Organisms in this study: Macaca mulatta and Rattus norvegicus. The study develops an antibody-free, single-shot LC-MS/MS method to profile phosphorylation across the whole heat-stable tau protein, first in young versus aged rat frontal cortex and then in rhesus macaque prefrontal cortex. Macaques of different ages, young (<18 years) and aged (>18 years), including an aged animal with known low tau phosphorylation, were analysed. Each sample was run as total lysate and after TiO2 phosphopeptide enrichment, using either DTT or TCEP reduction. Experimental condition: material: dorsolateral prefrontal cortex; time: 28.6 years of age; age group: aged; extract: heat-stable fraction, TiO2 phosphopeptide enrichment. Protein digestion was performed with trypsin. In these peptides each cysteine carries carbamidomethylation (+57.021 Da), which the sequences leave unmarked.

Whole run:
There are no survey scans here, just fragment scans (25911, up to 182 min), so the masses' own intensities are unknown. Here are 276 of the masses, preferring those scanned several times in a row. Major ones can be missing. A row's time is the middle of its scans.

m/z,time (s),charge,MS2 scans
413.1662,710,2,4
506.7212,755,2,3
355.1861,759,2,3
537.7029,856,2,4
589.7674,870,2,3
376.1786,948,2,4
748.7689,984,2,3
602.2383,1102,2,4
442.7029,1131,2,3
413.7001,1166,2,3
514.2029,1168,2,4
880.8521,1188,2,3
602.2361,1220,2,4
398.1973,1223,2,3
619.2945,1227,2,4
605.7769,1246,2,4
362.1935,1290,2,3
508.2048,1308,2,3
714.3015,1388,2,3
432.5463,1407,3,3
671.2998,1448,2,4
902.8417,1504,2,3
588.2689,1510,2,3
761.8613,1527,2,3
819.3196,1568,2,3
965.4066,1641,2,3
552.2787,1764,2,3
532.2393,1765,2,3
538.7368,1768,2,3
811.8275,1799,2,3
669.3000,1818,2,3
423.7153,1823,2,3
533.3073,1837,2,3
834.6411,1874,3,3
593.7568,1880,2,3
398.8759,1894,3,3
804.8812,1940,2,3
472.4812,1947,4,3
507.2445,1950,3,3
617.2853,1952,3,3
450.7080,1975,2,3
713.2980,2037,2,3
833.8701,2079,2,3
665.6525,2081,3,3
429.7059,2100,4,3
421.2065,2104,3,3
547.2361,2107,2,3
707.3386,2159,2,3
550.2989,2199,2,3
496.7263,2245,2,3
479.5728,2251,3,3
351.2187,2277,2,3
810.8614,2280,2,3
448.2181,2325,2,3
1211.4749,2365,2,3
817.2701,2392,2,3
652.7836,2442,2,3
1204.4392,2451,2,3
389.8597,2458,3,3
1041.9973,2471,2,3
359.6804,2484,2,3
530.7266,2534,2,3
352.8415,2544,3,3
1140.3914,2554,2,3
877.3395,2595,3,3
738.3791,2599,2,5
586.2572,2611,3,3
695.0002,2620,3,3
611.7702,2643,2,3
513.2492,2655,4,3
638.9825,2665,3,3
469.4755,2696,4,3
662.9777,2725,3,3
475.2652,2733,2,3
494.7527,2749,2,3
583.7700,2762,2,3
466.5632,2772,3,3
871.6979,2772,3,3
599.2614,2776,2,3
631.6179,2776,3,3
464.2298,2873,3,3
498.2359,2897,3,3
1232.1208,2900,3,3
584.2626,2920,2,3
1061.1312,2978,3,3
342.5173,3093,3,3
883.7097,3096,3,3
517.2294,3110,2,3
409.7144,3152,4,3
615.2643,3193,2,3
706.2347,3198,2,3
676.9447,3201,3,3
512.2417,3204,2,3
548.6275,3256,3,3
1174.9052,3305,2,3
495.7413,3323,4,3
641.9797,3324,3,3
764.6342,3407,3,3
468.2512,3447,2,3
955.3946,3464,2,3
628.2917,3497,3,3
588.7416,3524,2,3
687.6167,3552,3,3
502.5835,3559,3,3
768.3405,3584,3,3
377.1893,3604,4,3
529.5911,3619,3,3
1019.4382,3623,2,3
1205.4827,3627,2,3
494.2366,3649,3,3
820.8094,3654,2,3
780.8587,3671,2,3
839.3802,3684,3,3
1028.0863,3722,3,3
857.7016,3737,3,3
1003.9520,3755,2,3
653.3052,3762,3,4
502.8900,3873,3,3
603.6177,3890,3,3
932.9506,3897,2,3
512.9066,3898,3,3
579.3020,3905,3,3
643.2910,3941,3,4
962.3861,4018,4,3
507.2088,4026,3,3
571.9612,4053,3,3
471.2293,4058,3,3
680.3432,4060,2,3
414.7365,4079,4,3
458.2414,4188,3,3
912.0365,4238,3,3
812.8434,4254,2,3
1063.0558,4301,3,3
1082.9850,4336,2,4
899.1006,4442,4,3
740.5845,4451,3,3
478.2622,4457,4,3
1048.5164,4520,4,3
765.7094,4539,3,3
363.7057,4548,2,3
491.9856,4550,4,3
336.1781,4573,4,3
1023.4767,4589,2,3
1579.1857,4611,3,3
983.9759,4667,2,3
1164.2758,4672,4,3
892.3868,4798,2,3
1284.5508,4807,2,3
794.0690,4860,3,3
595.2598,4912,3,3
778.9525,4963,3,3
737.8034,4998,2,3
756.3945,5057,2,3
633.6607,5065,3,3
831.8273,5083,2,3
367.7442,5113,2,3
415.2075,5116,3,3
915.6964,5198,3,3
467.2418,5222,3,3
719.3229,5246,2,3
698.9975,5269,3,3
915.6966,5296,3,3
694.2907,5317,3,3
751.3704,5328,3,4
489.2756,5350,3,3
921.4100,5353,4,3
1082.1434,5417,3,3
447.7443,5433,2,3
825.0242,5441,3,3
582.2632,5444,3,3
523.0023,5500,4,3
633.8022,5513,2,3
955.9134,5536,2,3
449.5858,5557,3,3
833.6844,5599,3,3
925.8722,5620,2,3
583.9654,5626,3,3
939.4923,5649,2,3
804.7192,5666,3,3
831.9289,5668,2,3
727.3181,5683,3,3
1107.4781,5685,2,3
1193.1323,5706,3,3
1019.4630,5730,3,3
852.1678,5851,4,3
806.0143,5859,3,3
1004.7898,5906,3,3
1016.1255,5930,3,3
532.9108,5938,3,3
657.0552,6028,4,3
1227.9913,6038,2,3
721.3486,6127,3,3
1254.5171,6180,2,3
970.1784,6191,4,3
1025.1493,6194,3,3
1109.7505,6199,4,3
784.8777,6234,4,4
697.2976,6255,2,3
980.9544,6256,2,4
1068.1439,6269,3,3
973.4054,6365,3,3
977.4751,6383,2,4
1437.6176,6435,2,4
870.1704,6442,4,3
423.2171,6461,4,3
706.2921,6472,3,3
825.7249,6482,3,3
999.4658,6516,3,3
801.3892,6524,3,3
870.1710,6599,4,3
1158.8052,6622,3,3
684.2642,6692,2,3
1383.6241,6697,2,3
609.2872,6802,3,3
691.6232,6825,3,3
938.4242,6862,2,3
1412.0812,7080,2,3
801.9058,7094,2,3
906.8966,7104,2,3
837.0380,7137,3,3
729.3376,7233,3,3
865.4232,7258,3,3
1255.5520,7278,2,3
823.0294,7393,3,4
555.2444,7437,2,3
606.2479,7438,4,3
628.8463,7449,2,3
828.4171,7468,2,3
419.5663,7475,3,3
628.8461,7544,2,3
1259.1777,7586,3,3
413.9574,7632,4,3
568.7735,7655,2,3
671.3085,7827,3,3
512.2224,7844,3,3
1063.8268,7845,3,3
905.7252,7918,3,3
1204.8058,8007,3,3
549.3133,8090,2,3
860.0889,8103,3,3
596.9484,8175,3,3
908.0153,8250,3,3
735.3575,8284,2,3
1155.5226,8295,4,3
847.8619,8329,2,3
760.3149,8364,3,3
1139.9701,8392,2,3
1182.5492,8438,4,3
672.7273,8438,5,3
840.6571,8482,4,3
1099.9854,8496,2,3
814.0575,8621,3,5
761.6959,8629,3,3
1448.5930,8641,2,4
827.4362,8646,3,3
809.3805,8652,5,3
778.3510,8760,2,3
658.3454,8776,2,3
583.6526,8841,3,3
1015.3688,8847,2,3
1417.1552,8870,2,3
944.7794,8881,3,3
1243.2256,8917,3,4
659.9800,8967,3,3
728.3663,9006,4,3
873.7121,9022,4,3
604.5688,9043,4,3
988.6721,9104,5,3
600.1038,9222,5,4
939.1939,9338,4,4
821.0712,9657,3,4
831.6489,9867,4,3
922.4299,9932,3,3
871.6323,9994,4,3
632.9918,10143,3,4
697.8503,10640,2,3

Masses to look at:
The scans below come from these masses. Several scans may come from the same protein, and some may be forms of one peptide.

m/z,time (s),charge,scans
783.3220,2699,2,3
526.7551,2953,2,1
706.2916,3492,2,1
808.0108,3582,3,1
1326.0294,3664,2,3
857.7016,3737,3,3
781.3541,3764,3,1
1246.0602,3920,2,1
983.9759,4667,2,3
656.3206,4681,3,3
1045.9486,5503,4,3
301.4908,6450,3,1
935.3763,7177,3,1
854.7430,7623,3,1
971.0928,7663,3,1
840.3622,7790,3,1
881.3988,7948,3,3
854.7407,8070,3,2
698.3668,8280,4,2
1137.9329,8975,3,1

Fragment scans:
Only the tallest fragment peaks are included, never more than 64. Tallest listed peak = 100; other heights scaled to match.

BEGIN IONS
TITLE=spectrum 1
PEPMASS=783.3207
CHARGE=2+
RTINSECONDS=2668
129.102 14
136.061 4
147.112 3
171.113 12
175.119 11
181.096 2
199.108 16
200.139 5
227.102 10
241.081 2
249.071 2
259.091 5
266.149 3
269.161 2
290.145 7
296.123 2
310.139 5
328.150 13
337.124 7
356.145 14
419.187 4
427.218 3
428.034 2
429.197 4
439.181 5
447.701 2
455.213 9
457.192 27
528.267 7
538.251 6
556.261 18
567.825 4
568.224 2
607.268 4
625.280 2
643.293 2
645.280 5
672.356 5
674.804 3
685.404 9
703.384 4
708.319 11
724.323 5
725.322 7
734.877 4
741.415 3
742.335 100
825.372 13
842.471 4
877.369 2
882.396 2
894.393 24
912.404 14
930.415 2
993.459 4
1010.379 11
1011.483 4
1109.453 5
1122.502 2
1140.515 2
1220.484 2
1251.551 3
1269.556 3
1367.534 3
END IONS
Annotated peaks:
| m/z | ion |
|---|---|
| 175.119 | y1 +R |
| 290.145 | y2 +D |
| 419.187 | y3 +E |
| 645.280 | y5 +PE |
| 742.335 | y6 +P |
| 1010.379 | y8 +ST(ph) |
| 1109.453 | y9 +V |
| 1367.534 | y11 +EE |
| 199.108 | b2 +TP |
| 328.150 | b3 +E |
| 457.192 | b4 +E |
| 556.261 | b5 +V |
| 643.293 | b6 +S |
| 724.323 | y6-H2O |
| 825.372 | y7-H3PO4 |
| 912.404 | y8-H3PO4 |
| 1140.515 | y10-H3PO4 |
| 1220.484 | y10-H2O |
| 1269.556 | y11-H3PO4 |
| 181.096 | b2-H2O |
| 310.139 | b3-H2O |
| 439.181 | b4-H2O |
| 538.251 | b5-H2O |
| 625.280 | b6-H2O |
| 171.113 | a2 |
| 429.197 | a4 |
| 528.267 | a5 |
| 227.102 | PE internal |
| 241.081 | EE-H2O internal |
| 259.091 | EE internal |
| 356.145 | PEE internal |
| 455.213 | PEEV internal |
| 568.224 | PPEED internal |
Proposed peptides:
  TPEEVST(ph)PPEEDR | almost certain, 99%
Source protein: Ankyrin 2 (ANK2, F7H4E8)

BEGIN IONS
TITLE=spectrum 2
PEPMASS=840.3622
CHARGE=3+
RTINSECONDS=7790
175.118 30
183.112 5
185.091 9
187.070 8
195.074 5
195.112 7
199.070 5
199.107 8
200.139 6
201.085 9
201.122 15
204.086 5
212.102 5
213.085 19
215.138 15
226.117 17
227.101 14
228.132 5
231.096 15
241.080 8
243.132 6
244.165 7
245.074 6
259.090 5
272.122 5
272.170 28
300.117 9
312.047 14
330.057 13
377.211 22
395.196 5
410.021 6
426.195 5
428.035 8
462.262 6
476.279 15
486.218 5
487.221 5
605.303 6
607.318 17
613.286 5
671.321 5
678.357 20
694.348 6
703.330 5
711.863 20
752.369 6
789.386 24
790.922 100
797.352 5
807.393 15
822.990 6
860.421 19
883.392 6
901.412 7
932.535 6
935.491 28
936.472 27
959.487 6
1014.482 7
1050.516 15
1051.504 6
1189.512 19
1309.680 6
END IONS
Annotated peaks:
| m/z | ion |
|---|---|
| 175.118 | y1 +R |
| 377.211 | y3 +TT |
| 476.279 | y4 +V |
| 607.318 | y5 +M |
| 678.357 | y6 +A |
| 807.393 | y7 +E |
| 243.132 | b2 +EL |
| 901.412 | b8 |
| 1014.482 | b9 +L |
| 789.386 | y7-H2O |
| 395.196 | y7-H2O 2+ |
| 883.392 | b8-H2O |
| 215.138 | a2 |
Proposed peptides:
  ELTEELGELEAS(ph)SDEEAMVTTR | about even, 45%
  ELTEELGELEASS(ph)DEEAMVTTR | about even, 40%
The site of the modification is ambiguous.
Source protein: Ankyrin 2 (ANK2, F7H4E8)

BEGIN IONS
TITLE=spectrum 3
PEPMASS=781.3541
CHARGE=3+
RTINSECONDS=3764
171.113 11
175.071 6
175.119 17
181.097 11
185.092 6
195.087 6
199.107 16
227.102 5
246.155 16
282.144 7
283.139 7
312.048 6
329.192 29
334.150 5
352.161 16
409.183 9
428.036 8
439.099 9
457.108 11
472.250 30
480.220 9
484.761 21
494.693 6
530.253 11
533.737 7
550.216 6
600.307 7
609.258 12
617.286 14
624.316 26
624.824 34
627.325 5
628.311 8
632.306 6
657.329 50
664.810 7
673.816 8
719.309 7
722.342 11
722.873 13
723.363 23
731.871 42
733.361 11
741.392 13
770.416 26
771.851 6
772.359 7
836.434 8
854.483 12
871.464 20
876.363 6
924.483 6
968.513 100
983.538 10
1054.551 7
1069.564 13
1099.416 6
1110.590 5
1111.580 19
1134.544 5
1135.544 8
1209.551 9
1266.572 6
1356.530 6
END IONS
Annotated peaks:
| m/z | ion |
|---|---|
| 175.119 | y1 +R |
| 246.155 | y2 +A |
| 472.250 | y4 +PE |
| 600.307 | y5 +Q |
| 657.329 | y6 +G |
| 770.416 | y7 +L |
| 871.464 | y8 +T |
| 968.513 | y9 +P |
| 484.761 | y9 2+ |
| 1069.564 | y10 +T |
| 175.071 | b2 +SS |
| 719.309 | b7-NH3 |
| 1356.530 | b13-NH3 |
| 283.139 | PGQ internal |
Proposed peptides:
  SSPVNNHSS(ph)PGQTPTLGQPEAR picked at isotope +1 | about even, 55%
  SSPVNN(deam)HS(ph)SPGQTPTLGQPEAR | less likely, 15%
  SSPVNNHS(ph)SPGQTPTLGQPEAR picked at isotope +1 | less likely, 10%
  SSPVN(deam)NHS(ph)SPGQTPTLGQPEAR | less likely, 10%
Source protein: Centrosomal protein of 170 kDa (CEP170, H9G2K0)

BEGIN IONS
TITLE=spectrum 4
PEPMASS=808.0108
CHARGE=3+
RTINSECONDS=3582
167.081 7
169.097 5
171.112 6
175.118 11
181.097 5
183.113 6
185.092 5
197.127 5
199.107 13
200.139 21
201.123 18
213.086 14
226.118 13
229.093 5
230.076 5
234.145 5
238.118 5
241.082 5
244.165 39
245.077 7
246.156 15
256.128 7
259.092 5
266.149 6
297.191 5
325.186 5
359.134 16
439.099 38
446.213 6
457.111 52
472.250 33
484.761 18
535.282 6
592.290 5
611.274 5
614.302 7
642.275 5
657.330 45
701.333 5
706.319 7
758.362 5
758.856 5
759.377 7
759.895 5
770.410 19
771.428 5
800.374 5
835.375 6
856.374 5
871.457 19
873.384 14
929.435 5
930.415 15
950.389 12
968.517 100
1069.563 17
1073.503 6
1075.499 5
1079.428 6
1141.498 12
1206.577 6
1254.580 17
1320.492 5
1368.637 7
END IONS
Annotated peaks:
| m/z | ion |
|---|---|
| 175.118 | y1 +R |
| 246.156 | y2 +A |
| 472.250 | y4 +PE |
| 657.330 | y6 +GQ |
| 770.410 | y7 +L |
| 871.457 | y8 +T |
| 968.517 | y9 +P |
| 484.761 | y9 2+ |
| 1069.563 | y10 +T |
| 535.282 | y10 2+ |
| 1079.428 | b20-H2O 2+ |
Proposed peptides:
  SS(ph)PVNNHSS(ph)PGQTPTLGQPEAR picked at isotope +1 | about even, 40%
  S(ph)SPVNNHSS(ph)PGQTPTLGQPEAR picked at isotope +1 | less likely, 10%
  SSPVNNHS(ph)S(ph)PGQTPTLGQPEAR picked at isotope +1 | less likely, 10%
  SS(ph)PVNNHS(ph)SPGQTPTLGQPEAR picked at isotope +1 | less likely, 10%
The site of the modification is ambiguous.
Source protein: Centrosomal protein of 170 kDa (CEP170, H9G2K0), if the peptide is right

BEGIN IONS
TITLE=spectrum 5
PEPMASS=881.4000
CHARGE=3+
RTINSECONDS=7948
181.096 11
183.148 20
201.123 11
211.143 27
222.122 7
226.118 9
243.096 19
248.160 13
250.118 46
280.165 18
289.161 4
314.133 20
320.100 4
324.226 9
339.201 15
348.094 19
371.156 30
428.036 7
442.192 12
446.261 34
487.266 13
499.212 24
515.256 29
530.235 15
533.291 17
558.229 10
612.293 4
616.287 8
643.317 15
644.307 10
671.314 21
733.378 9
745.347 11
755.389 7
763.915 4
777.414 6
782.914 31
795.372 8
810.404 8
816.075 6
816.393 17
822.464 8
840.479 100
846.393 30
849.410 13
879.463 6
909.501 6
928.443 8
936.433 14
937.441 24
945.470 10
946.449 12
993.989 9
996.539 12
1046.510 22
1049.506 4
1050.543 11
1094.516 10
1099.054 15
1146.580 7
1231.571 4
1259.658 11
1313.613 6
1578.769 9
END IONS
Annotated peaks:
| m/z | ion |
|---|---|
| 248.160 | y2 +TK |
| 446.261 | y4 +PT |
| 533.291 | y5 +S |
| 840.479 | y8 +PPL |
| 1094.516 | y10 +SS(ph) |
| 1231.571 | y11 +H |
| 616.287 | y11 2+ |
| 816.393 | y15 2+ |
| 937.441 | y17 2+ +LE |
| 993.989 | y18 2+ +I |
| 1050.543 | y19 2+ +L |
| 1099.054 | y20 2+ +P |
| 822.464 | y8-H2O |
| 909.501 | y9-H3PO4 |
| 996.539 | y10-H3PO4 |
| 928.443 | y17-H2O 2+ |
| 181.096 | b2-H3PO4 |
| 348.094 | b3-H3PO4 |
| 558.229 | b5-H3PO4 |
| 671.314 | b6-H3PO4 |
| 324.226 | PLI internal |
Proposed peptides:
  T(ph)PS(ph)PLILEGTIEHSS(ph)PPLSPTTK | highly likely, 95%
Source protein: Lymphocyte specific protein 1 (LSP1, F7EH63)

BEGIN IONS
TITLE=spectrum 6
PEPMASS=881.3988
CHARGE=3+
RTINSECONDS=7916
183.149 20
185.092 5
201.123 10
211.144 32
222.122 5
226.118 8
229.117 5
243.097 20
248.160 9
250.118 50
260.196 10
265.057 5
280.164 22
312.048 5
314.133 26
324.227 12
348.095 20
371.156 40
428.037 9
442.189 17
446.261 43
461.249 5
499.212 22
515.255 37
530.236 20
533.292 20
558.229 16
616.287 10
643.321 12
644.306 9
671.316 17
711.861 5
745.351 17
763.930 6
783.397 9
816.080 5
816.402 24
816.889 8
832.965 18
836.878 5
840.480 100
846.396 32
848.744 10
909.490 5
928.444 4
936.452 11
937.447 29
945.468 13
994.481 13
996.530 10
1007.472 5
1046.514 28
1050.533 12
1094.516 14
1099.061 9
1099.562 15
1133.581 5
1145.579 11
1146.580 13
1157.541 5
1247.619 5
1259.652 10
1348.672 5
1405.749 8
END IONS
The same precursor as scan 5. Shared peaks include that scan's y4, y5, y8, y10, y11 2+, y17 2+, y19 2+ and y20 2+.
Annotated peaks:
| m/z | ion |
|---|---|
| 248.160 | y2 +TK |
| 446.261 | y4 +PT |
| 533.292 | y5 +S |
| 840.480 | y8 +PPL |
| 1007.472 | y9 +S(ph) |
| 1094.516 | y10 +S |
| 616.287 | y11 2+ +H |
| 937.447 | y17 2+ |
| 1050.533 | y19 2+ +LI |
| 1099.061 | y20 2+ +P |
| 996.530 | y10-H3PO4 |
| 928.444 | y17-H2O 2+ |
| 348.095 | b3-H3PO4 |
| 558.229 | b5-H3PO4 |
| 671.316 | b6-H3PO4 |
| 848.744 | p-H3PO4 3+ |
| 324.227 | PLI internal |
| 1099.562 | y20 2+ 13C |
Proposed peptides:
  T(ph)PS(ph)PLILEGTIEHSS(ph)PPLSPTTK | highly likely, 95%
Source protein: Lymphocyte specific protein 1 (LSP1, F7EH63)

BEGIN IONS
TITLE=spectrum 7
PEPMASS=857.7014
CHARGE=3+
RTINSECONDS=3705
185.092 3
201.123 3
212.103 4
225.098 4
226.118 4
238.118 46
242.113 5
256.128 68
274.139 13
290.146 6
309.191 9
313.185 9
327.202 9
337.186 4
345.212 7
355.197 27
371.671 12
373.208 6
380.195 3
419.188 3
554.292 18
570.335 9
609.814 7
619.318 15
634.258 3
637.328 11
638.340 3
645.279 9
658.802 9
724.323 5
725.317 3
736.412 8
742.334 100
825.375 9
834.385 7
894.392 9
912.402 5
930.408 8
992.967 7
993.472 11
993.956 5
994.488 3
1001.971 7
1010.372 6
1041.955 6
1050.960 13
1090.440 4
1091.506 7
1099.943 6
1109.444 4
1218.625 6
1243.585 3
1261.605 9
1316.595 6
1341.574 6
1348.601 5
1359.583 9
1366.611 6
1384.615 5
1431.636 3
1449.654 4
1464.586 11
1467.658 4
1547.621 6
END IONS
Annotated peaks:
| m/z | ion |
|---|---|
| 290.146 | y2 +DR |
| 419.188 | y3 +E |
| 645.279 | y5 +PE |
| 742.334 | y6 +P |
| 371.671 | y6 2+ |
| 1010.372 | y8 +ST(ph) |
| 1109.444 | y9 +V |
| 1464.586 | y12 +PEE |
| 1099.943 | y19 2+ |
| 274.139 | b3 +ATT |
| 373.208 | b4 +V |
| 724.323 | y6-H2O |
| 825.375 | y7-H3PO4 |
| 912.402 | y8-H3PO4 |
| 1366.611 | y12-H3PO4 |
| 1547.621 | y13-H3PO4 |
| 930.408 | y16-H3PO4 2+ |
| 1050.960 | y19-H3PO4 2+ |
| 256.128 | b3-H2O |
| 355.197 | b4-H2O |
| 345.212 | a4 |
| 185.092 | SP internal |
| 201.123 | TV internal |
| 242.113 | PGS internal |
| 313.185 | PSK internal |
| 554.292 | PGSPSK internal |
Proposed peptides:
  ATTVPGSPSKT(ph)PEEVST(ph)PPEEDR | less likely, 30%
  ATTVPGSPS(ph)KTPEEVST(ph)PPEEDR | less likely, 30%
  ATTVPGS(ph)PSKTPEEVST(ph)PPEEDR | less likely, 20%
  ATTVPGSPSKT(ph)PEEVS(ph)TPPEEDR | less likely, 5%
The site of the modification is ambiguous.
Source protein: Ankyrin 2 (ANK2, F7H4E8)

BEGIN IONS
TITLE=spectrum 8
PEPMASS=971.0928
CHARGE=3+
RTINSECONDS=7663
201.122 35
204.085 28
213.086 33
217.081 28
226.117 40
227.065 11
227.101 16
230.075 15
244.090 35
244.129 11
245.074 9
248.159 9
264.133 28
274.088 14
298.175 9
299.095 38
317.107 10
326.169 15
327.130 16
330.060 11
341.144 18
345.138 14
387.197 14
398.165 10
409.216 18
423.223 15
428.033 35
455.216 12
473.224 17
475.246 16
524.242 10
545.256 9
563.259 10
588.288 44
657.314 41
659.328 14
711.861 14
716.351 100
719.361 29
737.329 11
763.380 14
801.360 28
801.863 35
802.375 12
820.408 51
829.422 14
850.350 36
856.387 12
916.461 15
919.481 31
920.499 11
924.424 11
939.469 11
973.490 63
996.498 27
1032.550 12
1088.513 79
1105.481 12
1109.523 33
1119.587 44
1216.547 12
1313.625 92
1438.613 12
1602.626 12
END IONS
Annotated peaks:
| m/z | ion |
|---|---|
| 719.361 | y6 |
| 820.408 | y7 +T |
| 919.481 | y8 +V |
| 1032.550 | y9 +L |
| 1119.587 | y10 +S |
| 230.075 | b2 +DN |
| 1109.523 | y21-NH3 2+ |
| 299.095 | b3-H3PO4 |
Proposed peptides:
  DNS(ph)IS(ph)PESDVDTASTISLVTGETERK | less likely, 25%
  DSSPPGPRPT(ph)AFFCPQDGSLGAGGPAMR picked at isotope +1 | less likely, 25%
  DNSISPES(ph)DVDTAS(ph)TISLVTGETERK | less likely, 15%
  DNSIS(ph)PESDVDTAS(ph)TISLVTGETERK | less likely, 10%
  DNSISPESDVDTAS(ph)T(ph)ISLVTGETERK | less likely, 10%
Source protein: Centrosomal protein of 170 kDa (CEP170, H9G2K0), if the peptide is right

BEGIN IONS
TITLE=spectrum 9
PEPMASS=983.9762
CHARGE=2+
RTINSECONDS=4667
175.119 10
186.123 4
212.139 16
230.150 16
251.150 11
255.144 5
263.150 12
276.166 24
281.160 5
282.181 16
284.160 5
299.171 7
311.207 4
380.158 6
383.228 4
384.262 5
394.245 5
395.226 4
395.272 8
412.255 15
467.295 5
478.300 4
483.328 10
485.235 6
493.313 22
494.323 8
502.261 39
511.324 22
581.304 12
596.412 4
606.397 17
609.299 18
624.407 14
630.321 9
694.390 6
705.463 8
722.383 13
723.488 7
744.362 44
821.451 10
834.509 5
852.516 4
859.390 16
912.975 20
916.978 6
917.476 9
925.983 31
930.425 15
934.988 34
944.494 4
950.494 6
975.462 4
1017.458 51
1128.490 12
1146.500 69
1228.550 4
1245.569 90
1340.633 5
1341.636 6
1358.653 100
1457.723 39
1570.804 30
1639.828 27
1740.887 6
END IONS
Annotated peaks:
| m/z | ion |
|---|---|
| 175.119 | y1 +R |
| 276.166 | y2 +T |
| 502.261 | y4 +PE |
| 630.321 | y5 +Q |
| 744.362 | y6 +N |
| 859.390 | y7 +D |
| 930.425 | y8 +A |
| 1017.458 | y9 +S |
| 1146.500 | y10 +E |
| 1245.569 | y11 +V |
| 1358.653 | y12 +I |
| 1457.723 | y13 +V |
| 1570.804 | y14 +L |
| 230.150 | b2 +KT |
| 609.299 | b5 +S(ph)LV |
| 722.383 | b6 +I |
| 821.451 | b7 +V |
| 950.494 | b8 +E |
| 485.235 | y4-NH3 |
| 1128.490 | y10-H2O |
| 1228.550 | y11-NH3 |
| 1340.633 | y12-H2O |
| 1341.636 | y12-NH3 |
| 1639.828 | y15-H3PO4 |
| 1740.887 | y16-H3PO4 |
| 212.139 | b2-H2O |
| 299.171 | b3-H3PO4 |
| 412.255 | b4-H3PO4 |
| 511.324 | b5-H3PO4 |
| 624.407 | b6-H3PO4 |
| 852.516 | b8-H3PO4 |
| 581.304 | a5 |
| 694.390 | a6 |
| 934.988 | p-H3PO4 2+ |
| 975.462 | p-NH3 2+ |
| 380.158 | S(ph)LV internal |
Proposed peptides:
  KTS(ph)LVIVESADNQPETR | almost certain, 98%
Source protein: Ankyrin 2 (ANK2, F7H4E8)

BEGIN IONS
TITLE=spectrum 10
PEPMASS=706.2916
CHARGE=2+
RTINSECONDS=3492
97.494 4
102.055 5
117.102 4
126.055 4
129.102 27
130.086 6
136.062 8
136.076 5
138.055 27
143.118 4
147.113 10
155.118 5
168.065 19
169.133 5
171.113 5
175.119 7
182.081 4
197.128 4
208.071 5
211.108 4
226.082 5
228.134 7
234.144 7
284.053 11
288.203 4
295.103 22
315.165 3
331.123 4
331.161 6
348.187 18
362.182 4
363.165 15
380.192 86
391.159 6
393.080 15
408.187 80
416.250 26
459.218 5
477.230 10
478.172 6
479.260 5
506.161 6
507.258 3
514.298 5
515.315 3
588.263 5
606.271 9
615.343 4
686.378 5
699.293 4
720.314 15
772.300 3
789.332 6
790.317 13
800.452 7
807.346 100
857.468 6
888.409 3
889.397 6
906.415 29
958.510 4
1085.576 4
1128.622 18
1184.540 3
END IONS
Annotated peaks:
| m/z | ion |
|---|---|
| 147.113 | y1 +K |
| 234.144 | y2 +S |
| 348.187 | y3 +N |
| 477.230 | y4 +E |
| 606.271 | y5 +E |
| 720.314 | y6 +N |
| 807.346 | y7 +S |
| 906.415 | y8 +V |
| 226.082 | b2 +(pyro)-QN |
| 393.080 | b3 +S(ph) |
| 506.161 | b4 +L |
| 129.102 | y1-H2O |
| 130.086 | y1-NH3 |
| 331.161 | y3-NH3 |
| 459.218 | y4-H2O |
| 588.263 | y5-H2O |
| 789.332 | y7-H2O |
| 790.317 | y7-NH3 |
| 888.409 | y8-H2O |
| 208.071 | b2-H2O |
| 295.103 | b3-H3PO4 |
| 408.187 | b4-H3PO4 |
| 507.258 | b5-H3PO4 |
| 478.172 | a4 |
| 331.123 | SNE internal |
| 102.055 | immonium E |
Proposed peptides:
  (pyro)-QNS(ph)LVSNEENSK | almost certain, 99%
Source protein: WW domain-binding protein 4 (WBP4, F7B0K3)

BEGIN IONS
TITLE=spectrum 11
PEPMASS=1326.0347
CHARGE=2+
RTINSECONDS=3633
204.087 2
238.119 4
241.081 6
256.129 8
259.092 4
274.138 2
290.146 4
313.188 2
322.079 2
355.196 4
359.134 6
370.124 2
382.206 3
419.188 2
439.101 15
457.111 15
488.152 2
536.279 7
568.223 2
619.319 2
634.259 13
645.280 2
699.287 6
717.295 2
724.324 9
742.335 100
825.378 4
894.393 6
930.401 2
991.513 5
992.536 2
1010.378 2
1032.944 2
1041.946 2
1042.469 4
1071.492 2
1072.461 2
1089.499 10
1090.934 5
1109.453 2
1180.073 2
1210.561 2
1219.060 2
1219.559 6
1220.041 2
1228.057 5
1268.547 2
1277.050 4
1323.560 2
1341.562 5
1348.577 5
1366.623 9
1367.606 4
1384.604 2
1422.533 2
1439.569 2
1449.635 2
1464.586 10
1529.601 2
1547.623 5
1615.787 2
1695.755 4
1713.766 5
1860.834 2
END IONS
Against scan 1, this peptide measures about 1085.43 Da heavier. Shared peaks include that scan's y2, y3, y5, y6, y8 and y9.
Annotated peaks:
| m/z | ion |
|---|---|
| 290.146 | y2 +DR |
| 419.188 | y3 +E |
| 645.280 | y5 +PE |
| 742.335 | y6 +P |
| 1010.378 | y8 +ST(ph) |
| 1109.453 | y9 +V |
| 1464.586 | y12 +PEE |
| 274.138 | b3 +ATT |
| 724.324 | y6-H2O |
| 825.378 | y7-H3PO4 |
| 1366.623 | y12-H3PO4 |
| 1547.623 | y13-H3PO4 |
| 930.401 | y16-H3PO4 2+ |
| 1090.934 | y19-H3PO4 2+ |
| 256.129 | b3-H2O |
| 355.196 | b4-H2O |
| 1089.499 | b11-H3PO4 |
| 634.259 | b12-NH3 2+ |
| 1277.050 | p-H3PO4 2+ |
| 241.081 | EE-H2O internal |
| 259.092 | EE internal |
| 313.188 | PSK internal |
| 322.079 | PGS(ph) internal |
| 568.223 | PPEED internal |
Proposed peptides:
  ATTVPGS(ph)PSKT(ph)PEEVST(ph)PPEEDR | highly likely, 85%
Source protein: Ankyrin 2 (ANK2, F7H4E8)

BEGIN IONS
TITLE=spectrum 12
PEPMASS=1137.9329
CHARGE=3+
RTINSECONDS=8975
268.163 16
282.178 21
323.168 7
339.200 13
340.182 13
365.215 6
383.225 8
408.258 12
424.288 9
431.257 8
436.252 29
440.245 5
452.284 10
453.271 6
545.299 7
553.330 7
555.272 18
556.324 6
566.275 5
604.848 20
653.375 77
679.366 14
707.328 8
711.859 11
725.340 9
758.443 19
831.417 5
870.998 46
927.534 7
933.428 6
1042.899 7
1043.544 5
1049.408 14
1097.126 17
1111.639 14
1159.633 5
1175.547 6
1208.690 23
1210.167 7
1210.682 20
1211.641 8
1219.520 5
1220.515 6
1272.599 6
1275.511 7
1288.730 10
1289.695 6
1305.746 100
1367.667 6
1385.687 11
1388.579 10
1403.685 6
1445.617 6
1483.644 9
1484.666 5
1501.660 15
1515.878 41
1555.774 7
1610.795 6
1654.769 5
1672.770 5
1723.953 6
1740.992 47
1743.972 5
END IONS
Annotated peaks:
| m/z | ion |
|---|---|
| 431.257 | y4 |
| 545.299 | y5 +N |
| 1111.639 | y10 |
| 556.324 | y10 2+ |
| 1208.690 | y11 +P |
| 604.848 | y11 2+ |
| 1305.746 | y12 +P |
| 653.375 | y12 2+ |
| 1515.878 | y14 +PL |
| 758.443 | y14 2+ |
| 1740.992 | y17 +PGA |
| 870.998 | y17 2+ |
| 927.534 | y18 2+ +L |
| 1097.126 | y21 2+ +PEL |
| 1210.167 | y23 2+ +PE |
| 268.163 | b3 +GIP |
| 452.284 | b5 +LA |
| 553.330 | b6 +T |
| 1219.520 | b12 |
| 1445.617 | b14 +PE |
| 1723.953 | y17-NH3 |
| 424.288 | a5 |
| 282.178 | PLA internal |
| 323.168 | PGAP internal |
| 339.200 | LPGA internal |
| 340.182 | PEL internal |
| 383.225 | PLAT internal |
| 436.252 | PGAPL internal |
| 440.245 | PLATG internal |
| 453.271 | PELL internal |
| 555.272 | PLATGD internal |
| 566.275 | PEPEL internal |
| 679.366 | PEPELL internal |
| 1220.515 | b12 13C |
Proposed peptides:
  GIPLATGDTS(ph)PEPELLPGAPLPPPKEVINGNIK | more likely than not, 75%
  GIPLATGDT(ph)SPEPELLPGAPLPPPKEVINGNIK | less likely, 10%
The site of the modification is ambiguous.
Source protein: Eukaryotic translation initiation factor 3 subunit G (EIF3G, F7HE98)

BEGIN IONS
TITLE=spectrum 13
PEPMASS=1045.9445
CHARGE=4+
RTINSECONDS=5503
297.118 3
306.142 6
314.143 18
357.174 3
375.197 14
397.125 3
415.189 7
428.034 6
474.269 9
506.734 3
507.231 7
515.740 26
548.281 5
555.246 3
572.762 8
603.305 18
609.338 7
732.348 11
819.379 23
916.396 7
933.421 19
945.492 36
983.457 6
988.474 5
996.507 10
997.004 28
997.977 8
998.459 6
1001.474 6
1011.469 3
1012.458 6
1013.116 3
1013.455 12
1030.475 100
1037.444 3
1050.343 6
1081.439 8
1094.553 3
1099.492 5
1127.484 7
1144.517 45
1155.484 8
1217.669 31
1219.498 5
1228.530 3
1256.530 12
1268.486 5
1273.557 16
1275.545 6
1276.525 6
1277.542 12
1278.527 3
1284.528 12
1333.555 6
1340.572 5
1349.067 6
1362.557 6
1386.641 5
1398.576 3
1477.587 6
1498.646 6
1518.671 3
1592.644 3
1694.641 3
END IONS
Annotated peaks:
| m/z | ion |
|---|---|
| 375.197 | y3 +EAR |
| 474.269 | y4 +V |
| 603.305 | y5 +E |
| 732.348 | y6 +E |
| 819.379 | y7 +S |
| 933.421 | y8 +N |
| 1030.475 | y9 +P |
| 515.740 | y9 2+ |
| 1144.517 | y10 +N |
| 572.762 | y10 2+ |
| 1273.557 | y11 +E |
| 1386.641 | y12 +L |
| 1037.444 | y17 2+ |
| 314.143 | b3 +NQA |
| 415.189 | b4 +T |
| 1362.557 | b13 |
| 1477.587 | b14 +D |
| 916.396 | y8-NH3 |
| 1012.458 | y9-H2O |
| 1013.455 | y9-NH3 |
| 506.734 | y9-H2O 2+ |
| 507.231 | y9-NH3 2+ |
| 1127.484 | y10-NH3 |
| 1256.530 | y11-NH3 |
| 1498.646 | y13-NH3 |
| 297.118 | b3-NH3 |
| 555.246 | b6-H2O |
| 1268.486 | b23-NH3 2+ |
| 1349.067 | b25-H3PO4 2+ |
| 357.174 | LEN internal |
Proposed peptides:
  NQATSATSEKDNDDDQSDKGT(ph)YTIELENPNSEEVEAR | less likely, 30%
  NQATSATSEKDNDDDQS(ph)DKGTYTIELENPNSEEVEAR | less likely, 30%
  NQATSATSEKDNDDDQSDKGTYT(ph)IELENPNSEEVEAR | less likely, 25%
The site of the modification is ambiguous.
Source protein: Centrosomal protein of 170 kDa (CEP170, H9G2K0)

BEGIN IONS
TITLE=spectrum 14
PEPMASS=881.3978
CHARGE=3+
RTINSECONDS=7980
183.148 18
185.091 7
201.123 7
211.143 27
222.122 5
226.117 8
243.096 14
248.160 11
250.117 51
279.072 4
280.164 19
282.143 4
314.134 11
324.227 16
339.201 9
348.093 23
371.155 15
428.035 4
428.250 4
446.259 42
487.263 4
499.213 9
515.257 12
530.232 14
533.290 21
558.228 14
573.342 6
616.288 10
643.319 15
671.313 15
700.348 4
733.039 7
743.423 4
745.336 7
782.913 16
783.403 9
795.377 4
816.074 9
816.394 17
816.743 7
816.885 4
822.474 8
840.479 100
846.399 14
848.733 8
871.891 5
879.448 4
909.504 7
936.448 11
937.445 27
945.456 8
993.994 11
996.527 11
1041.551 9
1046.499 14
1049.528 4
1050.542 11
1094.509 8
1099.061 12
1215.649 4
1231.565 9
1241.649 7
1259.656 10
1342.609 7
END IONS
The same precursor as scan 6. The peaks in common include scan 6's y4, y5, y8, y10, y11 2+, y17 2+, y19 2+ and y20 2+.
Annotated peaks:
| m/z | ion |
|---|---|
| 248.160 | y2 +TK |
| 446.259 | y4 +PT |
| 533.290 | y5 +S |
| 743.423 | y7 +PL |
| 840.479 | y8 +P |
| 1094.509 | y10 +SS(ph) |
| 1231.565 | y11 +H |
| 616.288 | y11 2+ |
| 816.394 | y15 2+ |
| 937.445 | y17 2+ +LE |
| 993.994 | y18 2+ +I |
| 1050.542 | y19 2+ +L |
| 1099.061 | y20 2+ +P |
| 733.039 | y20 3+ |
| 279.072 | b2 +T(ph)P |
| 428.250 | y4-H2O |
| 822.474 | y8-H2O |
| 909.504 | y9-H3PO4 |
| 996.527 | y10-H3PO4 |
| 1342.609 | y12-H2O |
| 871.891 | y16-H2O 2+ |
| 348.093 | b3-H3PO4 |
| 558.228 | b5-H3PO4 |
| 671.313 | b6-H3PO4 |
| 848.733 | p-H3PO4 3+ |
| 183.148 | PL-CO internal |
| 185.091 | SP internal |
| 201.123 | LS internal |
| 211.143 | PL internal |
| 324.227 | PLI internal |
Proposed peptides:
  T(ph)PS(ph)PLILEGTIEHSS(ph)PPLSPTTK | highly likely, 95%
Source protein: Lymphocyte specific protein 1 (LSP1, F7EH63)

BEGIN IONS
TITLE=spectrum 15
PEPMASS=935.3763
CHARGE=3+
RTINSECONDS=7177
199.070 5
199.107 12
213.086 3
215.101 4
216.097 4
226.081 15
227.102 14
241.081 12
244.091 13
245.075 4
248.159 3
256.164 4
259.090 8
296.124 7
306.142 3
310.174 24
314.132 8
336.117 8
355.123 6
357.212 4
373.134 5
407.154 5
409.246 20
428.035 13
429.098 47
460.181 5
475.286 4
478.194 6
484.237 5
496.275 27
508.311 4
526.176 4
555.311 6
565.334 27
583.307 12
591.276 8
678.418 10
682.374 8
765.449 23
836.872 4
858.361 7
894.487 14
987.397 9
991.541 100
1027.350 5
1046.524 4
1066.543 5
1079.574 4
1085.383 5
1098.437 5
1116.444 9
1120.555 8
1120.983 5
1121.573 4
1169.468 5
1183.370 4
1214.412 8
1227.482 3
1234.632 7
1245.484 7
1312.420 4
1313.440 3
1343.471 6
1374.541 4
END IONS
Annotated peaks:
| m/z | ion |
|---|---|
| 310.174 | y2 +YK |
| 409.246 | y3 +V |
| 508.311 | y4 +V |
| 565.334 | y5 +G |
| 678.418 | y6 +L |
| 765.449 | y7 +S |
| 894.487 | y8 +E |
| 991.541 | y9 +P |
| 496.275 | y9 2+ |
| 1234.632 | y11 +NE |
| 306.142 | b3 +AAY |
| 478.194 | b5 +GD |
| 591.276 | b6 +L |
| 1183.370 | b10 |
| 1312.420 | b11 +E |
| 460.181 | b5-H2O |
| 1085.383 | b10-H3PO4 |
| 1214.412 | b11-H3PO4 |
| 1343.471 | b12-H3PO4 |
| 199.107 | EP-CO internal |
| 216.097 | EN-CO internal |
| 226.081 | EN-H2O internal |
| 227.102 | EP internal |
| 241.081 | EE-H2O internal |
| 244.091 | EN internal |
| 256.164 | GVV internal |
| 259.090 | EE internal |
| 296.124 | PES-H2O internal |
| 314.132 | PES internal |
| 336.117 | YGD internal |
| 355.123 | EEN-H2O internal |
| 357.212 | SLGV internal |
| 373.134 | EEN internal |
| 407.154 | AYGD internal |
| 484.237 | PESLG internal |
| 583.307 | PESLGV internal |
Proposed peptides:
  AAYGDLS(ph)S(ph)EEEEENEPESLGVVYK | almost certain, 99%
Source protein: RING finger protein 113A (RNF113A, F6V216)

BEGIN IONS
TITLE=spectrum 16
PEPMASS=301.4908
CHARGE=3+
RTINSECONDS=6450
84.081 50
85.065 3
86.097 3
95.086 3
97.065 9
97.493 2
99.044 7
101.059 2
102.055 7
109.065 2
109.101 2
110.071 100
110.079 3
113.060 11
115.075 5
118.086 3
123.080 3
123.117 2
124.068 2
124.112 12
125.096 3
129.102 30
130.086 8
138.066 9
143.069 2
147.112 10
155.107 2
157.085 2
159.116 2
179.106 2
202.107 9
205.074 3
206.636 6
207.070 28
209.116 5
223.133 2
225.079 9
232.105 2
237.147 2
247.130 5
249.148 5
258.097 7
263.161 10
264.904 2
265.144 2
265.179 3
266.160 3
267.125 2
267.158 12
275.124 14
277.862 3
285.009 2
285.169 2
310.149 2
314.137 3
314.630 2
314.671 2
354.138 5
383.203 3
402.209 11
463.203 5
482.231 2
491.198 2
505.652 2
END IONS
Annotated peaks:
| m/z | ion |
|---|---|
| 147.112 | y1 +K |
| 206.636 | y3 2+ +HK |
| 314.671 | y5 2+ +SE |
| 383.203 | y6 2+ +H |
| 275.124 | b2 +HH |
| 138.066 | b2 2+ |
| 491.198 | b4 +SE |
| 314.630 | b5 2+ +H |
| 129.102 | y1-H2O |
| 130.086 | y1-NH3 |
| 247.130 | a2 |
| 463.203 | a4 |
| 354.138 | HSE internal |
| 482.231 | SEHK internal |
| 84.081 | immonium K-NH3 |
| 102.055 | immonium E |
| 110.071 | immonium H |
Proposed peptides:
  HHSEHKK | almost certain, 98%
Source protein: Centrosomal protein of 170 kDa (CEP170, H9G2K0)

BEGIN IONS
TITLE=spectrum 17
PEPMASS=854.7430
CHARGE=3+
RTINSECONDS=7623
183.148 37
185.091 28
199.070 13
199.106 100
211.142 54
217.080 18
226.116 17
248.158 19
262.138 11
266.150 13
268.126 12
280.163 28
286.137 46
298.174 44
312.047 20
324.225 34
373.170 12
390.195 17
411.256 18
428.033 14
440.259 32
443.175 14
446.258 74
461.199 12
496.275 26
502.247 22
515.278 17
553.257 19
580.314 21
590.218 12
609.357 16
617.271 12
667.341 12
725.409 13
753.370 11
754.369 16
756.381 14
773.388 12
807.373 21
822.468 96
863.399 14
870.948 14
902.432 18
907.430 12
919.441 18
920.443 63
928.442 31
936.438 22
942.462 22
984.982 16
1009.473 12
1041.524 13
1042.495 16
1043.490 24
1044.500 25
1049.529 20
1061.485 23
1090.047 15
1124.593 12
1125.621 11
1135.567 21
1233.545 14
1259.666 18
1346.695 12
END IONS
Relative to scan 14, this peptide measures about 79.96 Da lighter. Recurring here: that scan's y2 and y4. Shifted by that mass: that scan's b2 to 199.106.
Annotated peaks:
| m/z | ion |
|---|---|
| 248.158 | y2 +TK |
| 446.258 | y4 +PT |
| 920.443 | y8 |
| 199.106 | b2 +TP |
| 286.137 | b3 +S |
| 496.275 | b5 +PL |
| 609.357 | b6 +I |
| 515.278 | y5-H3PO4 |
| 725.409 | y7-H3PO4 |
| 822.468 | y8-H3PO4 |
| 902.432 | y8-H2O |
| 807.373 | y15-H3PO4 2+ |
| 928.442 | y17-H3PO4 2+ |
| 984.982 | y18-H3PO4 2+ |
| 1041.524 | y19-H3PO4 2+ |
| 1090.047 | y20-H3PO4 2+ |
| 268.126 | b3-H2O |
| 280.163 | SPL-H2O internal |
| 298.174 | SPL internal |
| 324.225 | PLI internal |
| 411.256 | SPLI internal |
Proposed peptides:
  TPSPLILEGTIEHSS(ph)PPLS(ph)PTTK | highly likely, 85%
  TPSPLILEGTIEHS(ph)SPPLS(ph)PTTK | less likely, 10%
The site of the modification is ambiguous.
Source protein: Lymphocyte specific protein 1 (LSP1, F7EH63)

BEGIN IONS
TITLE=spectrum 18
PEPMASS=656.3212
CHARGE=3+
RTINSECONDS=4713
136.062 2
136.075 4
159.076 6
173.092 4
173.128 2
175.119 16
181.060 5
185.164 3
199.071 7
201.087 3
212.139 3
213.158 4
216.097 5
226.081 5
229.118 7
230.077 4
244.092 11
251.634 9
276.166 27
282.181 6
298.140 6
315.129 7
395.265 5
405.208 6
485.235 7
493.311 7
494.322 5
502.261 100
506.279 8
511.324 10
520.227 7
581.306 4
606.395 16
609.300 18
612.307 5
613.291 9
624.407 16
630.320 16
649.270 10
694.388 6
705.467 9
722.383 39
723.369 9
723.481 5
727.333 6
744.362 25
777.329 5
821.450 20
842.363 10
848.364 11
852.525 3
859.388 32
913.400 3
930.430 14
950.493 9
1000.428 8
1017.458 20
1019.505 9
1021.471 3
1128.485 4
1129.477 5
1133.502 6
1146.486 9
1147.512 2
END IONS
The same neutral mass as scan 9, at another charge. Recurring here: scan 9's y1, y2, y4, y5, y6, y7, y8 and y9.
Annotated peaks:
| m/z | ion |
|---|---|
| 175.119 | y1 +R |
| 276.166 | y2 +T |
| 405.208 | y3 +E |
| 502.261 | y4 +P |
| 251.634 | y4 2+ |
| 630.320 | y5 +Q |
| 744.362 | y6 +N |
| 859.388 | y7 +D |
| 930.430 | y8 +A |
| 1017.458 | y9 +S |
| 609.300 | b5 |
| 722.383 | b6 +I |
| 821.450 | b7 +V |
| 950.493 | b8 +E |
| 485.235 | y4-NH3 |
| 613.291 | y5-NH3 |
| 727.333 | y6-NH3 |
| 842.363 | y7-NH3 |
| 913.400 | y8-NH3 |
| 1000.428 | y9-NH3 |
| 1128.485 | y10-H2O |
| 1129.477 | y10-NH3 |
| 212.139 | b2-H2O |
| 511.324 | b5-H3PO4 |
| 624.407 | b6-H3PO4 |
| 723.481 | b7-H3PO4 |
| 852.525 | b8-H3PO4 |
| 581.306 | a5 |
| 694.388 | a6 |
| 159.076 | SA internal |
| 185.164 | LV-CO internal |
| 213.158 | LV internal |
| 229.118 | VE internal |
| 230.077 | DN internal |
Proposed peptides:
  KTS(ph)LVIVESADNQPETR | about even, 60%
  KT(ph)SLVIVESADNQPETR | less likely, 35%
The site of the modification is ambiguous.
Source protein: Ankyrin 2 (ANK2, F7H4E8)
Further peaks fit a co-eluting peptide: NEAIQAAHDAVAQEGQCR, 3+, precursor 656.63. Ions: b2 244.092, b3 315.129, y4 520.227, y5 649.270, y6 777.329, y7 848.364, b10 1021.471, y10 1133.502

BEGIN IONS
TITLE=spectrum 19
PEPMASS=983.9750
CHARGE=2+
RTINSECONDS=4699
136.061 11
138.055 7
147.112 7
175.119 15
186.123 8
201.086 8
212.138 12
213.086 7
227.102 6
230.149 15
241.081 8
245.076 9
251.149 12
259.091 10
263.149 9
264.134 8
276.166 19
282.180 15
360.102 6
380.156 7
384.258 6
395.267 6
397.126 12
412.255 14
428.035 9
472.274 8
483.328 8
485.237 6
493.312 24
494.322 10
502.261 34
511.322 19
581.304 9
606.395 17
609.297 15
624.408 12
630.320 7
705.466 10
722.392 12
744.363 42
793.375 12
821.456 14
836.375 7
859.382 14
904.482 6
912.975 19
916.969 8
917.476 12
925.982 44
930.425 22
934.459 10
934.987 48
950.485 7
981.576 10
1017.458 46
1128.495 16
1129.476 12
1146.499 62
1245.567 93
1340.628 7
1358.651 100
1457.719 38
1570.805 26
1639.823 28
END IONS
The same precursor as scan 9. The peaks in common include that scan's y7, y8, y9, y10, y11, y12, y13 and y14.
Annotated peaks:
| m/z | ion |
|---|---|
| 175.119 | y1 +R |
| 276.166 | y2 +T |
| 502.261 | y4 +PE |
| 630.320 | y5 +Q |
| 744.363 | y6 +N |
| 859.382 | y7 +D |
| 930.425 | y8 +A |
| 1017.458 | y9 +S |
| 1146.499 | y10 +E |
| 1245.567 | y11 +V |
| 1358.651 | y12 +I |
| 1457.719 | y13 +V |
| 1570.805 | y14 +L |
| 230.149 | b2 +KT |
| 609.297 | b5 +S(ph)LV |
| 821.456 | b7 +IV |
| 950.485 | b8 +E |
| 485.237 | y4-NH3 |
| 1128.495 | y10-H2O |
| 1129.476 | y10-NH3 |
| 1639.823 | y15-H3PO4 |
| 212.138 | b2-H2O |
| 412.255 | b4-H3PO4 |
| 511.322 | b5-H3PO4 |
| 624.408 | b6-H3PO4 |
| 581.304 | a5 |
| 934.987 | p-H3PO4 2+ |
| 227.102 | PE internal |
| 380.156 | S(ph)LV internal |
Proposed peptides:
  KTS(ph)LVIVESADNQPETR | highly likely, 95%
Source protein: Ankyrin 2 (ANK2, F7H4E8)

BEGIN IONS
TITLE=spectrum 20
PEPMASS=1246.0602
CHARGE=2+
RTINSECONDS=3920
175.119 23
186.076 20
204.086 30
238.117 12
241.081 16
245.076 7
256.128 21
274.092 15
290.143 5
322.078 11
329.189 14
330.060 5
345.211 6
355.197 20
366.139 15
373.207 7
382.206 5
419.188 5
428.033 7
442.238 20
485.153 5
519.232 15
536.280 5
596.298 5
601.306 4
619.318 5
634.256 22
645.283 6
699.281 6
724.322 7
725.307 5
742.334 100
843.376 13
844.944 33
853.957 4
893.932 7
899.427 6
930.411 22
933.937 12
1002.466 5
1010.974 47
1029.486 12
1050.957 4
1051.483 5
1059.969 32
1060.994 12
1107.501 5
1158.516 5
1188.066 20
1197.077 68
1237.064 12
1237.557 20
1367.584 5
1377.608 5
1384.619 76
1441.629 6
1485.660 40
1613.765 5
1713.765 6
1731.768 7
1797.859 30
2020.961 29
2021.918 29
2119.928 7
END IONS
Relative to scan 11, this peptide measures about 159.95 Da lighter. Shared peaks include that scan's y2, y3, y5 and y6.
Annotated peaks:
| m/z | ion |
|---|---|
| 175.119 | y1 +R |
| 290.143 | y2 +D |
| 419.188 | y3 +E |
| 645.283 | y5 +PE |
| 742.334 | y6 +P |
| 843.376 | y7 +T |
| 930.411 | y8 +S |
| 1029.486 | y9 +V |
| 1158.516 | y10 +E |
| 1384.619 | y12 +PE |
| 1485.660 | y13 +T |
| 1613.765 | y14 +K |
| 1797.859 | y16 +PS |
| 899.427 | y16 2+ |
| 1059.969 | y19 2+ +PGS(ph) |
| 373.207 | b4 |
| 1107.501 | b11 |
| 724.322 | y6-H2O |
| 725.307 | y6-NH3 |
| 1367.584 | y12-NH3 |
| 933.937 | y17-H3PO4 2+ |
| 2020.961 | y19-H3PO4 |
| 1010.974 | y19-H3PO4 2+ |
| 1050.957 | y19-H2O 2+ |
| 256.128 | b3-H2O |
| 355.197 | b4-H2O |
| 596.298 | b7-H3PO4 |
| 1731.768 | b17-H2O |
| 345.211 | a4 |
| 1197.077 | p-H3PO4 2+ |
| 1237.064 | p-H2O 2+ |
| 1237.557 | p-NH3 2+ |
| 245.076 | ED internal |
| 322.078 | PGS(ph) internal |
| 634.256 | PGS(ph)PSK internal |
Proposed peptides:
  ATTVPGS(ph)PSKTPEEVSTPPEEDR | almost certain, 99%
Source protein: Ankyrin 2 (ANK2, F7H4E8)

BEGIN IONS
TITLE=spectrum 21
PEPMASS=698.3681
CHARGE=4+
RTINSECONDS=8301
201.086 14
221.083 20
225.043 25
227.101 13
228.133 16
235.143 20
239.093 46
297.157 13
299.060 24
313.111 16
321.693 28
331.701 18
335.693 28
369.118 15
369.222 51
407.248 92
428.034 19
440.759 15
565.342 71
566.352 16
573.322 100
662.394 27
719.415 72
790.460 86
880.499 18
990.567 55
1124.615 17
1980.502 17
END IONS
Annotated peaks:
| m/z | ion |
|---|---|
| 369.222 | y3 +PPR |
| 565.342 | y5 +PV |
| 662.394 | y6 +P |
| 331.701 | y6 2+ |
| 719.415 | y7 +G |
| 990.567 | y10 +SIA |
| 407.248 | b3 +RHL |
| 573.322 | b5-H3PO4 |
| 335.693 | b6-H3PO4 2+ |
| 440.759 | b8-H3PO4 2+ |
Proposed peptides:
  RHLPS(ph)PPLTQEVDLHSIAGPPVPPR | highly likely, 90%
Source protein: SOS Ras/Rac guanine nucleotide exchange factor 1 (SOS1, A0A5F7ZNX6)

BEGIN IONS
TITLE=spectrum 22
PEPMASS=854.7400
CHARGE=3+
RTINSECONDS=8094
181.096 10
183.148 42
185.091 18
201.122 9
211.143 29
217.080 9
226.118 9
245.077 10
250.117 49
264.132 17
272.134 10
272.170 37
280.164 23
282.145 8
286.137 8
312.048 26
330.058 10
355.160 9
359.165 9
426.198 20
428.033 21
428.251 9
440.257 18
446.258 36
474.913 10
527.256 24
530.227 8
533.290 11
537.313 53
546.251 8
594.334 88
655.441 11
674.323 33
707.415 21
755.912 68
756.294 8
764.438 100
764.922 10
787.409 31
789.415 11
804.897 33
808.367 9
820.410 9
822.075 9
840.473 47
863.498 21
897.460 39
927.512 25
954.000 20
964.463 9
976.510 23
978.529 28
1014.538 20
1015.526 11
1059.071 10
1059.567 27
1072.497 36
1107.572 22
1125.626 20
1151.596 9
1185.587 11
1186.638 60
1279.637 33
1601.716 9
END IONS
Against scan 14, the neutral mass is about 79.97 Da lighter. The peaks in common include that scan's y4, y5 and y8. Shifted by that mass, divided by the ion's charge: scan 14's y10 to 1014.538, y11 to 1151.596, y17 2+ to 897.460, y18 2+ to 954.000, y20 2+ to 1059.071.
Annotated peaks:
| m/z | ion |
|---|---|
| 446.258 | y4 |
| 533.290 | y5 +S |
| 840.473 | y8 +PPL |
| 927.512 | y9 +S |
| 1014.538 | y10 +S |
| 1151.596 | y11 +H |
| 897.460 | y17 2+ |
| 954.000 | y18 2+ +I |
| 1059.071 | y20 2+ +PL |
| 428.251 | y4-H2O |
| 181.096 | b2-H3PO4 |
| 822.075 | p-H3PO4 3+ |
Proposed peptides:
  T(ph)PS(ph)PLILEGTIEHSSPPLSPTTK | highly likely, 90%
Source protein: Lymphocyte specific protein 1 (LSP1, F7EH63)
Further peaks fit a co-eluting peptide: RNS(ph)PAFLSTDLGDEDVGLGPPAPR, 3+, precursor 854.41. Ions: y2 272.170, y4 440.257, y5 537.313, y6 594.334, y7 707.415, y8 764.438, y9 863.498, y10 978.529, y11 1107.572

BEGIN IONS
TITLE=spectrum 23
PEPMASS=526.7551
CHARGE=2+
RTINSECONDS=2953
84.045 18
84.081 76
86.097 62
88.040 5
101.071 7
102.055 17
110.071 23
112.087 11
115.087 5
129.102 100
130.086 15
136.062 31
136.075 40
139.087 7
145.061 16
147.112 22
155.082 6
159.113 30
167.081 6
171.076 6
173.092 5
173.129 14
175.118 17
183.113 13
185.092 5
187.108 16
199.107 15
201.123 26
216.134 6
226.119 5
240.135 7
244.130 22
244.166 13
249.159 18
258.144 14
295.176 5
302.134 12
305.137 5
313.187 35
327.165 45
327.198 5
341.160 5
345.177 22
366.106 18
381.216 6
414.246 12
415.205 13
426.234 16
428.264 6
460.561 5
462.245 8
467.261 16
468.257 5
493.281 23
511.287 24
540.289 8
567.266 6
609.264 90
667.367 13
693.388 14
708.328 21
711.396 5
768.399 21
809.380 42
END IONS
Annotated peaks:
| m/z | ion |
|---|---|
| 147.112 | y1 +K |
| 244.166 | y2 +P |
| 609.264 | y5 +PTS(ph) |
| 305.137 | y5 2+ |
| 708.328 | y6 +V |
| 809.380 | y7 +T |
| 145.061 | b2 +SG |
| 244.130 | b3 +V |
| 345.177 | b4 +T |
| 129.102 | y1-H2O |
| 130.086 | y1-NH3 |
| 313.187 | y3-H3PO4 |
| 511.287 | y5-H3PO4 |
| 711.396 | y7-H3PO4 |
| 226.119 | b3-H2O |
| 327.165 | b4-H2O |
| 426.234 | b5-H2O |
| 216.134 | a3 |
| 240.135 | GVT-H2O internal |
| 258.144 | GVT internal |
| 366.106 | PTS(ph) internal |
| 84.081 | immonium K-NH3 |
Proposed peptides:
  SGVTVPTS(ph)PK | highly likely, 95%
Source protein: Programmed cell death protein 4 (PDCD4, G7N146)

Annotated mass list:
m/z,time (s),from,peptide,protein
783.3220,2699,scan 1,TPEEVST(ph)PPEEDR,ANK2
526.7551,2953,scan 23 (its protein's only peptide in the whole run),SGVTVPTS(ph)PK,PDCD4 (rests on one peptide)
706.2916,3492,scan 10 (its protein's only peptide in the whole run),(pyro)-QNS(ph)LVSNEENSK,WBP4 (rests on one peptide)
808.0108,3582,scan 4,SS(ph)PVNNHSS(ph)PGQTPTLGQPEAR picked at isotope +1 (only a guess),"CEP170, if the peptide is right"
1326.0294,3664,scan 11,ATTVPGS(ph)PSKT(ph)PEEVST(ph)PPEEDR,ANK2
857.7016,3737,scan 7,ATTVPGSPSKT(ph)PEEVST(ph)PPEEDR (site uncertain),ANK2
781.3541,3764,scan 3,SSPVNNHSS(ph)PGQTPTLGQPEAR picked at isotope +1 (modification uncertain),CEP170
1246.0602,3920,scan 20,ATTVPGS(ph)PSKTPEEVSTPPEEDR,ANK2
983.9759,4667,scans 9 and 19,KTS(ph)LVIVESADNQPETR,ANK2
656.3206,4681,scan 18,KTS(ph)LVIVESADNQPETR (site uncertain),ANK2
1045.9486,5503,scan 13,NQATSATSEKDNDDDQSDKGT(ph)YTIELENPNSEEVEAR (site uncertain),CEP170
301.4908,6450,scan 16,HHSEHKK,CEP170
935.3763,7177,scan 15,AAYGDLS(ph)S(ph)EEEEENEPESLGVVYK,RNF113A
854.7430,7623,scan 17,TPSPLILEGTIEHSS(ph)PPLS(ph)PTTK (site uncertain),LSP1
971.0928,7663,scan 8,DNS(ph)IS(ph)PESDVDTASTISLVTGETERK (only a guess),"CEP170, if the peptide is right"
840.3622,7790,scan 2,ELTEELGELEAS(ph)SDEEAMVTTR (site uncertain),ANK2
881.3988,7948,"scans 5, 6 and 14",T(ph)PS(ph)PLILEGTIEHSS(ph)PPLSPTTK,LSP1
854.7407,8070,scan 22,T(ph)PS(ph)PLILEGTIEHSSPPLSPTTK,LSP1
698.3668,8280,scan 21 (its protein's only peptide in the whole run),RHLPS(ph)PPLTQEVDLHSIAGPPVPPR,SOS1 (rests on one peptide)
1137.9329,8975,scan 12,GIPLATGDTS(ph)PEPELLPGAPLPPPKEVINGNIK (site uncertain),EIF3G

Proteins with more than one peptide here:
- Scans 1, 2, 7, 9, 11, 18, 19 and 20: 4 peptides of Ankyrin 2 (ANK2, F7H4E8). These scans cover residues 3783-3805, 3839-3855 and 3867-3888 of its 4045 residues.
- Scans 3, 13 and 16: 3 peptides of Centrosomal protein of 170 kDa (CEP170, H9G2K0). These scans cover residues 403-409, 481-517 and 1531-1552 of its 1594 residues. Scans 4 and 8 may belong here too.